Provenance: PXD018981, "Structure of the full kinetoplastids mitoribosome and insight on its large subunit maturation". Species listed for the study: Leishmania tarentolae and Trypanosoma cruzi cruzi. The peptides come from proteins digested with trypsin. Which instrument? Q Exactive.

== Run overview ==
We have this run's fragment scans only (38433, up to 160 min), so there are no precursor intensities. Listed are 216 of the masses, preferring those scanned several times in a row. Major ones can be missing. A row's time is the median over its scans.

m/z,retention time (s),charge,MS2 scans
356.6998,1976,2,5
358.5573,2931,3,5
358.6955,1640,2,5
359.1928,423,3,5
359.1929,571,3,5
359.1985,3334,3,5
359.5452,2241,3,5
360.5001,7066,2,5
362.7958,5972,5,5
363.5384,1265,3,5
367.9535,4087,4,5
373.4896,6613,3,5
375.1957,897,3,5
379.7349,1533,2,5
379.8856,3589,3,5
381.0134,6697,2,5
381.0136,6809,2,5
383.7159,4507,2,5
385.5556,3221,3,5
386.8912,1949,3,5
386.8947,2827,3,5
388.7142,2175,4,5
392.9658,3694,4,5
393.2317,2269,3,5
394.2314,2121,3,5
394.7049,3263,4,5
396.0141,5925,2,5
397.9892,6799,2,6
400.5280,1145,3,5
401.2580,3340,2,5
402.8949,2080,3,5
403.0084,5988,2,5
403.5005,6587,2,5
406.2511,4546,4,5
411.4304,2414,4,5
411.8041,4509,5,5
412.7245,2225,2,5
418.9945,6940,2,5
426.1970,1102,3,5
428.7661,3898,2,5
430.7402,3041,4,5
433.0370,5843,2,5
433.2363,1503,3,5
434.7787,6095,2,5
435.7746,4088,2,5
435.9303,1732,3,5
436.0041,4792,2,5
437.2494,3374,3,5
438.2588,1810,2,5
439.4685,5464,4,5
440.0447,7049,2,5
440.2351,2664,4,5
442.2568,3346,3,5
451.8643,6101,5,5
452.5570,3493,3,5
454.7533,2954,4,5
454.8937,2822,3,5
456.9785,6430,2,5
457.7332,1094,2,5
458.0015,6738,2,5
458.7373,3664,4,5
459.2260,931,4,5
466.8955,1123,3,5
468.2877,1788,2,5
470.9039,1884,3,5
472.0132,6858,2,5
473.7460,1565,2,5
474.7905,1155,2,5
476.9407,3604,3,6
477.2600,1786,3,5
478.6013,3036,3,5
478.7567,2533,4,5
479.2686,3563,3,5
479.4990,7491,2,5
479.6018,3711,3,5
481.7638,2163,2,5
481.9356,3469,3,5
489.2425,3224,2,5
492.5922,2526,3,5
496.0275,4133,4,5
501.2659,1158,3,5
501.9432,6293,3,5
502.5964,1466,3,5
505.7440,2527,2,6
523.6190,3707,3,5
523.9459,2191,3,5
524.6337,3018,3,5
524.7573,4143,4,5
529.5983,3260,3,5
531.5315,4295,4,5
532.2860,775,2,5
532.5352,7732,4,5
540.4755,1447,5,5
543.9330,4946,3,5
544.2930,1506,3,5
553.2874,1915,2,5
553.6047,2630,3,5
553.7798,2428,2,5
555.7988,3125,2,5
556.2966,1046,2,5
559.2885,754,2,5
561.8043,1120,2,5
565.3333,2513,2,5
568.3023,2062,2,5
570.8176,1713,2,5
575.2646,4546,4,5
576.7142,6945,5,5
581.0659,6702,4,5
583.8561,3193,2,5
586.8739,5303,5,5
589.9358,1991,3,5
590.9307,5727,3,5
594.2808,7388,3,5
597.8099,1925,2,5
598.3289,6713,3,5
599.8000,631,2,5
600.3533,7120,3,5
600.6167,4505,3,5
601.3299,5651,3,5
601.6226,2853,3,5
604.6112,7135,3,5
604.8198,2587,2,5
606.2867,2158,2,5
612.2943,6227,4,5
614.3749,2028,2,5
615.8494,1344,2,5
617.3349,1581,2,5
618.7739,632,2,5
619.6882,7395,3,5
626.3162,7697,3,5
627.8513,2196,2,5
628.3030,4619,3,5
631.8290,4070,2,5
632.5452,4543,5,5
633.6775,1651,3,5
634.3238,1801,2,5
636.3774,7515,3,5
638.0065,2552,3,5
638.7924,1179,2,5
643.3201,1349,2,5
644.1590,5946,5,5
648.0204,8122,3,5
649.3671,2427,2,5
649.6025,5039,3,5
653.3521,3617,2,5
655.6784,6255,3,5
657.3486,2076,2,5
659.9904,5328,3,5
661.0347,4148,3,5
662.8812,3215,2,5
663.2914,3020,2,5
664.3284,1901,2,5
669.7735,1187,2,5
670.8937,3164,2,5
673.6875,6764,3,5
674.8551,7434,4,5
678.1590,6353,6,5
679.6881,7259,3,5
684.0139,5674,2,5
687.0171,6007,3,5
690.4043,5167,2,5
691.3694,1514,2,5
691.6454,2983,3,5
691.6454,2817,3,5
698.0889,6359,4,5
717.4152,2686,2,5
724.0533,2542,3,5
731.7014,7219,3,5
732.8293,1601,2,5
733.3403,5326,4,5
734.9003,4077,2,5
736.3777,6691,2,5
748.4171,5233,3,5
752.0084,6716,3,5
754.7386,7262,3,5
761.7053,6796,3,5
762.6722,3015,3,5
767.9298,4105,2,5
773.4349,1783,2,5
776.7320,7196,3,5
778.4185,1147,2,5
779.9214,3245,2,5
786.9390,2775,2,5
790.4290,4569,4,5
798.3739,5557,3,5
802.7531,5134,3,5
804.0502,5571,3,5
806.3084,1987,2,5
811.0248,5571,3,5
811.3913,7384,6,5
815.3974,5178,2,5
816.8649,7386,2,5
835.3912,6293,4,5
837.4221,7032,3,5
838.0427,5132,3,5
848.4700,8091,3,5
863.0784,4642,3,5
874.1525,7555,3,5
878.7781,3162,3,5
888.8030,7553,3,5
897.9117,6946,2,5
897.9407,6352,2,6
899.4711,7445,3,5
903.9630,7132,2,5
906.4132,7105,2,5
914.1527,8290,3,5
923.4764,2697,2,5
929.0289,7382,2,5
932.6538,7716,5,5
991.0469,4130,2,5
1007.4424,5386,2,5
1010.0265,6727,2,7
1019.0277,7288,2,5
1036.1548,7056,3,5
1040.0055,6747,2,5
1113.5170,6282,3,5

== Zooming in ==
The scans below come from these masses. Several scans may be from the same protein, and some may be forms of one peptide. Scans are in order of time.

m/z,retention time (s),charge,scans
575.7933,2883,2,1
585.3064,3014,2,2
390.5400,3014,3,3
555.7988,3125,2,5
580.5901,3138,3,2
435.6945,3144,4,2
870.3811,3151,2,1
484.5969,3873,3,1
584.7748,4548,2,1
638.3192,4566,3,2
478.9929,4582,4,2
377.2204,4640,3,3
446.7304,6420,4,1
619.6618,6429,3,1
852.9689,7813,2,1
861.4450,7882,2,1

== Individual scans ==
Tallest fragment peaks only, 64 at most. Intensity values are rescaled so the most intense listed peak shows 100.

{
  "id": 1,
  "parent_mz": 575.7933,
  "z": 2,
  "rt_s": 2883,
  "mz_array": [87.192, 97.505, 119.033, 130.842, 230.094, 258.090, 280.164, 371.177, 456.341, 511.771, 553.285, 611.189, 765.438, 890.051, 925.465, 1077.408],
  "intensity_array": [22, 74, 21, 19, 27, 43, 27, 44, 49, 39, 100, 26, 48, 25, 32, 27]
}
Marked peaks:
  553.285 y5+
  765.438 y7+
  925.465 y8+
  511.771 y9++
  371.177 PC(cam)L internal
Ranking:
1. GAPC(cam)LVPGSHR | 90%

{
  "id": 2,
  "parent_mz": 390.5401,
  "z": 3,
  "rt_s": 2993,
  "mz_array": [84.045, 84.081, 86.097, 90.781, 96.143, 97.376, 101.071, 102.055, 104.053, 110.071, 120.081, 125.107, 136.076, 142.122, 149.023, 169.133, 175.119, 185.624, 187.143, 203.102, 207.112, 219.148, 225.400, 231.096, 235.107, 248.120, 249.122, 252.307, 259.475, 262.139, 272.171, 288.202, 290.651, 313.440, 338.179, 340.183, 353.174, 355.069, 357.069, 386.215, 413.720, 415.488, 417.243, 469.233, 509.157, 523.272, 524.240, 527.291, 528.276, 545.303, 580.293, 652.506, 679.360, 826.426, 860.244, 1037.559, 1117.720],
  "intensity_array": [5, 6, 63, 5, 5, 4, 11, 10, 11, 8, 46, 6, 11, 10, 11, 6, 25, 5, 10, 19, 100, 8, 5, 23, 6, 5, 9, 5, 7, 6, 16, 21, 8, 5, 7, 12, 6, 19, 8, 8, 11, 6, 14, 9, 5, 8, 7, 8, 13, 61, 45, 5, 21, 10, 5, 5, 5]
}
Marked peaks:
  175.119 y1+
  272.171 y2+
  386.215 y3+
  523.272 y4+
  262.139 y4++
  580.293 y5+
  290.651 y5++
  679.360 y6+
  340.183 y6++
  826.426 y7+
  413.720 y7++
  469.233 y8-H2O++
  187.143 a2+
  84.045 E-H2O immonium
  86.097 L/I immonium
  102.055 E immonium
  110.071 H immonium
  120.081 F immonium
Ranking:
1. LTEFVGHNPR | 99%

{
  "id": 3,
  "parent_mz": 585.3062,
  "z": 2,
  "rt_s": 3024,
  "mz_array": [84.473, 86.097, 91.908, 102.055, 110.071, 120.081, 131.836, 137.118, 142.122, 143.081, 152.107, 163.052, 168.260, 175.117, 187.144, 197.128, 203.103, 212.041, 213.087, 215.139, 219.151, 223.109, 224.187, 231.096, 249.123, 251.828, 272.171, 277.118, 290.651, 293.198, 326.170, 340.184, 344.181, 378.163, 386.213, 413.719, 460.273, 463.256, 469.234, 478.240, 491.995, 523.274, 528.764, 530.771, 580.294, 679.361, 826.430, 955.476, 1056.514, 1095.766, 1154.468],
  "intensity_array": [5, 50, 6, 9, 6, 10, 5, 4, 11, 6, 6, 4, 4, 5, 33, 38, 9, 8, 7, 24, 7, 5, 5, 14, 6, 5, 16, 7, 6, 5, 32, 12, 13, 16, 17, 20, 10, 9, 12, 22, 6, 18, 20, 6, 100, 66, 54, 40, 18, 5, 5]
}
The same neutral mass as scan 2, at another charge. The peaks in common include scan 2's y3+, y4+, y5+, y5++, y6+, y6++, y7+ and y7++.
Marked peaks:
  175.117 y1+
  272.171 y2+
  386.213 y3+
  523.274 y4+
  580.294 y5+
  290.651 y5++
  679.361 y6+
  340.184 y6++
  826.430 y7+
  413.719 y7++
  955.476 y8+
  478.240 y8++
  1056.514 y9+
  528.764 y9++
  215.139 b2+
  344.181 b3+
  469.234 y8-H2O++
  197.128 b2-H2O+
  326.170 b3-H2O+
  187.144 a2+
  203.103 TE-CO internal
  213.087 TE-H2O internal
  231.096 TE internal
  249.123 EF-CO internal
  277.118 EF internal
  378.163 TEF internal
  86.097 L/I immonium
  102.055 E immonium
  110.071 H immonium
  120.081 F immonium
Ranking:
1. LTEFVGHNPR | 99%

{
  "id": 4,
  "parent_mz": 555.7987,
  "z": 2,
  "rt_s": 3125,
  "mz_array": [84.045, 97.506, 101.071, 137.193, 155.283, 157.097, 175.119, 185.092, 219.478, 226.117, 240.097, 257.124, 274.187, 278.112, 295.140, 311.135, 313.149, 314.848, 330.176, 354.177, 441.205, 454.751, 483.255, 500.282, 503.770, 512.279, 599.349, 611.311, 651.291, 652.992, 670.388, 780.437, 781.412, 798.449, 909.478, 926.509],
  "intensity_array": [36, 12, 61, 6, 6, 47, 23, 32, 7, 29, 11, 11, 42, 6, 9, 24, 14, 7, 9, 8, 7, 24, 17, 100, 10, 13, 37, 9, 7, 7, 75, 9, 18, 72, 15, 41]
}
Marked peaks:
  175.119 y1+
  274.187 y2+
  500.282 y4+
  599.349 y5+
  670.388 y6+
  798.449 y7+
  926.509 y8+
  512.279 y9++
  185.092 b2+
  313.149 b3+
  441.205 b4+
  611.311 b6+
  483.255 y4-NH3+
  780.437 y7-H2O+
  781.412 y7-NH3+
  909.478 y8-NH3+
  454.751 y8-H2O++
  503.770 y9-NH3++
  295.140 b3-H2O+
  157.097 a2+
  226.117 PQ internal
  257.124 QQ internal
  354.177 PQQ internal
  84.045 E-H2O immonium
  101.071 Q immonium
Ranking:
1. SPQQAVPEVR | 99%

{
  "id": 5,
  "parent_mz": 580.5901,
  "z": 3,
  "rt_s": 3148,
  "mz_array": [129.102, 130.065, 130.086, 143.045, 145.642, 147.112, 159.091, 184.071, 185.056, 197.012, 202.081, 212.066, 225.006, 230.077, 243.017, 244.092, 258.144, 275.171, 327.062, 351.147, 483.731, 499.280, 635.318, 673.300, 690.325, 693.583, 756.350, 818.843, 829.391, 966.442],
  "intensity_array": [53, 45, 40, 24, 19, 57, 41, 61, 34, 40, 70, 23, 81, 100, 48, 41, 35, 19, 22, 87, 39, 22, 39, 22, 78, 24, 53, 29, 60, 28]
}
Marked peaks:
  147.112 y1+
  275.171 y2+
  635.318 y5+
  829.391 y7+
  966.442 y8+
  483.731 y8++
  690.325 y12++
  230.077 b2+
  129.102 y1-H2O+
  130.086 y1-NH3+
  258.144 y2-NH3+
  212.066 b2-H2O+
  202.081 a2+
  244.092 NE internal
  159.091 W immonium
Ranking:
1. NDMNEGLHGHSSWQK | 99%

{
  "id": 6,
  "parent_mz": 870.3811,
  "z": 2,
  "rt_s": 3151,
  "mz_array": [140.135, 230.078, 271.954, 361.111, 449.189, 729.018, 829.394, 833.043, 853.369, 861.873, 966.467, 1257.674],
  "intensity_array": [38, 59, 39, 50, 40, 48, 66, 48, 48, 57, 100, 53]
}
Marked peaks:
  829.394 y7+
  966.467 y8+
  230.078 b2+
  361.111 b3+
  861.873 parent-NH3++
Ranking:
1. NDMNEGLHGHSSWQK | 90%

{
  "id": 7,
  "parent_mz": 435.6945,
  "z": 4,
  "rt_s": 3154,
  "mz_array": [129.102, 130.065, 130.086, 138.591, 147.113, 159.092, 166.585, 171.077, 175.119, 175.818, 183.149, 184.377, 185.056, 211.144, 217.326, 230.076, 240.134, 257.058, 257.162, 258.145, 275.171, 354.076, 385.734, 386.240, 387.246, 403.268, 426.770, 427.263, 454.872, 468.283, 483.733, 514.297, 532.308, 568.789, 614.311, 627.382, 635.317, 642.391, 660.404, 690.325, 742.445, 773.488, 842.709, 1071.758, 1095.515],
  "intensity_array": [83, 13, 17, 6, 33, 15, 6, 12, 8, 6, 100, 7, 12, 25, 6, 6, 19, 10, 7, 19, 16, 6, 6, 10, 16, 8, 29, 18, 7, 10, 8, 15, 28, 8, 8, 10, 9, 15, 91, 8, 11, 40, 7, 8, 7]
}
Same neutral mass as scan 5, in a different charge state and at about the same time. The peaks in common include that scan's b2+, y1+, y2+, y5+, y8++ and y12++.
Marked peaks:
  147.113 y1+
  275.171 y2+
  635.317 y5+
  483.733 y8++
  568.789 y10++
  690.325 y12++
  230.076 b2+
  129.102 y1-H2O+
  130.086 y1-NH3+
  257.162 y2-H2O+
  258.145 y2-NH3+
  159.092 W immonium
Ranking:
1. NDMNEGLHGHSSWQK | 99%

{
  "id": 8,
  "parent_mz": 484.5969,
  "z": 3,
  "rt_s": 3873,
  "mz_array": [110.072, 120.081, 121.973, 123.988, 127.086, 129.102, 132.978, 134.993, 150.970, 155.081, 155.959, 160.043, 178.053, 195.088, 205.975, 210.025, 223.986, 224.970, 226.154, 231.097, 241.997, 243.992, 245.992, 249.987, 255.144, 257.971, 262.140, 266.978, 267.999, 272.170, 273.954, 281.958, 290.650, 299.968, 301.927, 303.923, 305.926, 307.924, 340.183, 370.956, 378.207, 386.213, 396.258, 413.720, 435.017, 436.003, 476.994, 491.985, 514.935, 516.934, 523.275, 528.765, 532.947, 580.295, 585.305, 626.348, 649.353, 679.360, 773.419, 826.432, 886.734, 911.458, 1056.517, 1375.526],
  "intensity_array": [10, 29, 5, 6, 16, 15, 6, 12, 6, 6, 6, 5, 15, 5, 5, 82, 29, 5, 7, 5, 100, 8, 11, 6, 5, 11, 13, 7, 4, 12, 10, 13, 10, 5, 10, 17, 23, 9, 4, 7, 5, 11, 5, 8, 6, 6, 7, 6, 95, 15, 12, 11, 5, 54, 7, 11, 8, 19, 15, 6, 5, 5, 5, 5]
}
Against scan 2, the neutral mass is about 282.17 Da heavier. Recurring here: scan 2's y4+, y4++, y5+, y5++, y6+, y6++, y7+ and y7++.
Marked peaks:
  272.170 y2+
  386.213 y3+
  523.275 y4+
  262.140 y4++
  580.295 y5+
  290.650 y5++
  679.360 y6+
  340.183 y6++
  826.432 y7+
  413.720 y7++
  1056.517 y9+
  528.765 y9++
  585.305 y10++
  649.353 y11++
  155.081 b2+
  396.258 b4+
  626.348 b6+
  773.419 b7+
  255.144 y2-NH3+
  378.207 b7-H2O++
  127.086 a2+
  110.072 H immonium
  120.081 F immonium
Ranking:
1. GPKLTEFVGHNPR | 99%

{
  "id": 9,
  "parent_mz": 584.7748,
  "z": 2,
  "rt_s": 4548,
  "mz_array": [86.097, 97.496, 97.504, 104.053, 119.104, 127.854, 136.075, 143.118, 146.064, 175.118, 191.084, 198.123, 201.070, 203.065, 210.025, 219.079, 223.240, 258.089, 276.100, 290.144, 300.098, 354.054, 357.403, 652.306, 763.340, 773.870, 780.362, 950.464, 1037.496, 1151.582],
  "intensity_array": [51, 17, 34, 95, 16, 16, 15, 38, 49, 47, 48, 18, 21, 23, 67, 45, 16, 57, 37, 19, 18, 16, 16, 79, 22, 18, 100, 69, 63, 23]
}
Marked peaks:
  175.118 y1+
  290.144 y2+
  652.306 y5+
  780.362 y6+
  950.464 y8+
  1037.496 y9+
  219.079 b2+
  276.100 b3+
  763.340 y6-NH3+
  201.070 b2-H2O+
  258.089 b3-H2O+
  191.084 a2+
  86.097 L/I immonium
  104.053 M immonium
Ranking:
1. MSGLQTNFDR | 99%

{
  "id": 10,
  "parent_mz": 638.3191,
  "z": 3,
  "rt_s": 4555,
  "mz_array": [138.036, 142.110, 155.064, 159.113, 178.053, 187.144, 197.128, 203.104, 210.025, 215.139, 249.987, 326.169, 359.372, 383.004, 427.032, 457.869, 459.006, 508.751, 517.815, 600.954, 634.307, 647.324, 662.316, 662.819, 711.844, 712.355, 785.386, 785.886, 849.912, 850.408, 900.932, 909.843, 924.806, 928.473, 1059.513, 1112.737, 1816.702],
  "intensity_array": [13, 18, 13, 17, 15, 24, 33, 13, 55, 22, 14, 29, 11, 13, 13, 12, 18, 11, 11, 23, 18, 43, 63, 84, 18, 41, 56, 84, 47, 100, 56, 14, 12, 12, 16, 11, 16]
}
Compared with scan 3, this peptide measures about 743.34 Da heavier. The peaks in common include scan 3's b2+. Shifted by that mass, divided by the ion's charge: scan 3's y6++ to 711.844 (y12++ here), y7++ to 785.386 (y13++ here), y8++ to 849.912 (y14++ here).
Marked peaks:
  647.324 y5+
  711.844 y12++
  785.386 y13++
  849.912 y14++
  215.139 b2+
  662.316 b12++
  197.128 b2-H2O+
  326.169 b3-H2O+
  187.144 a2+
  662.819 b12++ isotope
  785.886 y13++ isotope
Ranking:
1. LTEFVGHNPRN(deam)GTQWR | 90%

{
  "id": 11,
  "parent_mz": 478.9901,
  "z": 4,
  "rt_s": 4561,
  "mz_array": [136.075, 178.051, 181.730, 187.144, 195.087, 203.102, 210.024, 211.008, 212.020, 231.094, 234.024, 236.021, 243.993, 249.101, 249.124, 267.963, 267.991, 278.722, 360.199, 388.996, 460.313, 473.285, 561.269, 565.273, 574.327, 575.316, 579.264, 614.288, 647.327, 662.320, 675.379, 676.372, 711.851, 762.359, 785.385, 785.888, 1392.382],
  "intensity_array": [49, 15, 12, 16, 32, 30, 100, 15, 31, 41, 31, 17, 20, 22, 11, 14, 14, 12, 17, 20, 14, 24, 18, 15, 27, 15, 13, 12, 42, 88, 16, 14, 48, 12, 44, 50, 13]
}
Same neutral mass as scan 10, at another charge and at about the same time. Shared peaks include scan 10's b12++, y12++ and y13++.
Marked peaks:
  762.359 y6+
  565.273 y9++
  711.851 y12++
  785.385 y13++
  647.327 b6+
  662.320 b12++
  187.144 a2+
  785.888 y13++ isotope
Ranking:
1. LTEFVGHNPRN(deam)GTQWR | 85%

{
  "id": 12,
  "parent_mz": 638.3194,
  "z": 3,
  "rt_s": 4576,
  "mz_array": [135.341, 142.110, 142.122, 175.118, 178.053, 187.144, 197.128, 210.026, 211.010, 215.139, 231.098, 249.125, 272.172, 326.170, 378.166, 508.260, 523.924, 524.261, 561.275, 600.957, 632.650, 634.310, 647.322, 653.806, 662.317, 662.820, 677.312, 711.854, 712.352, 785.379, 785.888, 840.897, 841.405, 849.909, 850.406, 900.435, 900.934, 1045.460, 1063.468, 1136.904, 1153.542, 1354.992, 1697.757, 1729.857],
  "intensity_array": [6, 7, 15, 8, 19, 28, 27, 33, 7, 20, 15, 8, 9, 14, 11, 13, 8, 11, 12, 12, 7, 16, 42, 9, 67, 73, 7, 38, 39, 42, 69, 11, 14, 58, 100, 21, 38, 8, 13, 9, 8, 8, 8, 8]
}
The same precursor as scan 10 and at about the same time. Shared peaks include that scan's b2+, b12++, y5+, y12++, y13++ and y14++.
Marked peaks:
  175.118 y1+
  647.322 y5+
  508.260 y8++
  711.854 y12++
  785.379 y13++
  523.924 y13+++
  849.909 y14++
  900.435 y15++
  215.139 b2+
  662.317 b12++
  840.897 y14-H2O++
  841.405 y14-NH3++
  197.128 b2-H2O+
  326.170 b3-H2O+
  653.806 b12-NH3++
  187.144 a2+
  632.650 parent-NH3+++
  231.098 TE internal
  378.166 TEF internal
  524.261 y13+++ isotope
  662.820 b12++ isotope
  712.352 y12++ isotope
  785.888 y13++ isotope
  850.406 y14++ isotope
  900.934 y15++ isotope
Ranking:
1. LTEFVGHNPRN(deam)GTQWR | 98%

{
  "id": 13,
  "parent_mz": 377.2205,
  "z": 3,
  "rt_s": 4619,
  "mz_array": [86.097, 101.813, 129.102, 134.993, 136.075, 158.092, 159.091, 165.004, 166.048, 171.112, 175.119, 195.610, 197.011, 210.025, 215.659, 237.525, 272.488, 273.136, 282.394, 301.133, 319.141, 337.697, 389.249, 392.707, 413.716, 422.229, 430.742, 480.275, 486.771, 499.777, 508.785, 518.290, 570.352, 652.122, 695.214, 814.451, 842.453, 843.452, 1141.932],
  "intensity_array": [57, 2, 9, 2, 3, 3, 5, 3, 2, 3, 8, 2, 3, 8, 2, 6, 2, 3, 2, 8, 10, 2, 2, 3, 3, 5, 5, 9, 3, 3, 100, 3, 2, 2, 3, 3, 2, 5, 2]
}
Marked peaks:
  175.119 y1+
  389.249 y3+
  518.290 y4+
  337.697 y5++
  430.742 y6++
  480.275 y7++
  508.785 y8++
  171.112 b2+
  842.453 b7+
  158.092 y1-NH3+
  843.452 y6-NH3+
  422.229 y6-NH3++
  499.777 y8-H2O++
  814.451 a7+
  86.097 L/I immonium
  159.091 W immonium
Ranking:
1. IGVWRETIR | 99%

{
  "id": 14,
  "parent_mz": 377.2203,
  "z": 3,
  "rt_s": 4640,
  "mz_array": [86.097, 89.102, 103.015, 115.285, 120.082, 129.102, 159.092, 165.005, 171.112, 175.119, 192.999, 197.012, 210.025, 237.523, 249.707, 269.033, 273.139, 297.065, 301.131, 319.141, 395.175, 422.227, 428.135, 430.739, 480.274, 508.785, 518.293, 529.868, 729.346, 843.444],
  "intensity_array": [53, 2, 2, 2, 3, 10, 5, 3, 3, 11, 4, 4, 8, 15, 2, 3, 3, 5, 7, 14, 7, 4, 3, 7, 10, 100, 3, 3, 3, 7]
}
Same precursor as scan 13 and at about the same time. The peaks in common include that scan's b2+, y1+, y4+, y6++, y7++ and y8++.
Marked peaks:
  175.119 y1+
  518.293 y4+
  430.739 y6++
  480.274 y7++
  508.785 y8++
  171.112 b2+
  843.444 y6-NH3+
  422.227 y6-NH3++
  86.097 L/I immonium
  159.092 W immonium
Ranking:
1. IGVWRETIR | 99%

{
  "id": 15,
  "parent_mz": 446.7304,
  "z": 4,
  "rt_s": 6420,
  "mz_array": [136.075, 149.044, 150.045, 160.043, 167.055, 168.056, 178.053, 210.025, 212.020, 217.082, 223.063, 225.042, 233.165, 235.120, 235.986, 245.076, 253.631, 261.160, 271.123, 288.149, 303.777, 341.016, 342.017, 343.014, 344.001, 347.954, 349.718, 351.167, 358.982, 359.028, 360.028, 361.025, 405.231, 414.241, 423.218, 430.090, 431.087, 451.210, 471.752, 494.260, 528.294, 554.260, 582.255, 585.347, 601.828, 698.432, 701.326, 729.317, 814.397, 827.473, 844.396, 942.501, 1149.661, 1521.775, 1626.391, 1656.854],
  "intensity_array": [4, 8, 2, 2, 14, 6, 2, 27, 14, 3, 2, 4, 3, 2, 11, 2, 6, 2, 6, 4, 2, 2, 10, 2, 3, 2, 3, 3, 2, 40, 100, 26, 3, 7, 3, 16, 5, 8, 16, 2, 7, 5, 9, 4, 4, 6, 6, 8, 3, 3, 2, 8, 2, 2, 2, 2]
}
Marked peaks:
  585.347 y5+
  698.432 y6+
  349.718 y6++
  827.473 y7+
  414.241 y7++
  942.501 y8+
  471.752 y8++
  528.294 y9++
  601.828 y10++
  288.149 b2+
  451.210 b3+
  582.255 b4+
  729.317 b5+
  405.231 y7-H2O++
  271.123 b2-NH3+
  423.218 a3+
  554.260 a4+
  701.326 a5+
  136.075 Y immonium
Ranking:
1. MRYMFIDELQRGPK | 99%

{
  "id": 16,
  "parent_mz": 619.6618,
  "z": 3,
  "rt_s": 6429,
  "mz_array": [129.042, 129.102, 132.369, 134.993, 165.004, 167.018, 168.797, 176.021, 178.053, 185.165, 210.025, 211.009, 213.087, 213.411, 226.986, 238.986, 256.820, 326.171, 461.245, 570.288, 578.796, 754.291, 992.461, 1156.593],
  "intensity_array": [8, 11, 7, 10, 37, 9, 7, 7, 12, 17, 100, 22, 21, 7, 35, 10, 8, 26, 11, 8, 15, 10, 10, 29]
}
Marked peaks: none
Ranking: unknown

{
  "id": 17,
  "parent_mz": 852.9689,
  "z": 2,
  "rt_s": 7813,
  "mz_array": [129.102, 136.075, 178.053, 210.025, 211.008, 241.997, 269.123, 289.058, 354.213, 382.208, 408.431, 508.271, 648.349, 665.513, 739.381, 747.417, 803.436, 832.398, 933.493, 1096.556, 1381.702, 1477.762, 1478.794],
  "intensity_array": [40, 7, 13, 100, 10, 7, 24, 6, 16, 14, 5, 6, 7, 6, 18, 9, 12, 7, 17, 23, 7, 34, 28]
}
Marked peaks:
  648.349 y5+
  747.417 y6+
  933.493 y7+
  1096.556 y8+
  1477.762 y12+
  739.381 y12++
  803.436 y13++
  269.123 PGN internal
  382.208 PGNI internal
  136.075 Y immonium
Ranking:
1. VKPGNIYWVC(cam)LLSR | 90%

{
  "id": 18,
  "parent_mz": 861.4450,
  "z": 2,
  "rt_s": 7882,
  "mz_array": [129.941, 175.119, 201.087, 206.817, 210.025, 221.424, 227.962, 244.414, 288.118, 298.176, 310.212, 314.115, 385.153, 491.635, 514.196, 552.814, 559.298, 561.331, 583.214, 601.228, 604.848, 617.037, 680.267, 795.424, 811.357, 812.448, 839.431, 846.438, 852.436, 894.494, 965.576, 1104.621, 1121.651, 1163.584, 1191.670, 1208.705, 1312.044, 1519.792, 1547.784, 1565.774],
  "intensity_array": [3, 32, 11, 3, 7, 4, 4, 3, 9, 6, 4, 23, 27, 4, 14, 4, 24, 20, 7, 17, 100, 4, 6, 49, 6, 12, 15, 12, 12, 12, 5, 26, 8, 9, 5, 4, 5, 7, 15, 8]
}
Marked peaks:
  175.119 y1+
  559.298 y4+
  812.448 y6+
  1121.651 y9+
  561.331 y9++
  604.848 y10++
  314.115 b3+
  385.153 b4+
  514.196 b5+
  601.228 b6+
  811.357 b8+
  1163.584 b11+
  795.424 y6-NH3+
  894.494 y7-NH3+
  1104.621 y9-NH3+
  552.814 y9-NH3++
  1191.670 y10-NH3+
  583.214 b6-H2O+
  680.267 b7-H2O+
  852.436 parent-H2O++
  201.087 AE internal
  288.118 AES internal
  298.176 SPL internal
  310.212 PLV internal
Ranking:
1. C(pyrocam)GLAESPLVPRPWTR | 70%

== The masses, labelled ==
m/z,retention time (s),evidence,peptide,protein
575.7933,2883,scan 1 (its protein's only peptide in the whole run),GAPC(cam)LVPGSHR,Phytanoyl-CoA dioxygenase (A0A2V2WAZ5) (rests on one peptide)
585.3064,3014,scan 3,LTEFVGHNPR,Trans-sialidase (A0A2V2VFM9)
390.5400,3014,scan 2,LTEFVGHNPR,Trans-sialidase (A0A2V2VFM9)
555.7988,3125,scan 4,SPQQAVPEVR,Trans-sialidase (A0A2V2VFM9)
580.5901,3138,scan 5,NDMNEGLHGHSSWQK,Trans-sialidase (A0A2V2VFM9)
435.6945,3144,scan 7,NDMNEGLHGHSSWQK,Trans-sialidase (A0A2V2VFM9)
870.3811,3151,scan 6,NDMNEGLHGHSSWQK,Trans-sialidase (A0A2V2VFM9)
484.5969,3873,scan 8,GPKLTEFVGHNPR,Trans-sialidase (A0A2V2VFM9)
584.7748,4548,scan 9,MSGLQTNFDR,Putative ribosomal protein L14 (A0A2V2WSA9)
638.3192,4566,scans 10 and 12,LTEFVGHNPRN(deam)GTQWR,Trans-sialidase (A0A2V2VFM9)
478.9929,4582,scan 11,LTEFVGHNPRN(deam)GTQWR,Trans-sialidase (A0A2V2VFM9)
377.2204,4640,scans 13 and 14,IGVWRETIR,Trans-sialidase (A0A2V2VFM9)
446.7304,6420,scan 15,MRYMFIDELQRGPK,Trans-sialidase (A0A2V2VFM9)
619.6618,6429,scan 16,unknown,-
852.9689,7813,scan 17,VKPGNIYWVC(cam)LLSR,Putative ribosomal protein L14 (A0A2V2WSA9)
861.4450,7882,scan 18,C(pyrocam)GLAESPLVPRPWTR (uncertain),"Trans-sialidase (A0A2V2VFM9), if the peptide is right"

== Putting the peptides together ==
- Scans 2, 3, 4, 5, 6, 7, 8, 10, 11, 12, 13, 14 and 15: 7 peptides of Trans-sialidase (C3747_268g35, A0A2V2VFM9, Trypanosoma cruzi). These scans cover residues 204-233, 243-251 and 253-277 of its 283 residues. Scan 18 may belong here too.
- Scans 9 and 17: 2 peptides of Putative ribosomal protein L14 (C3747_29g205, A0A2V2WSA9, Trypanosoma cruzi). These scans cover residues 118-131 and 138-147 of its 188 residues.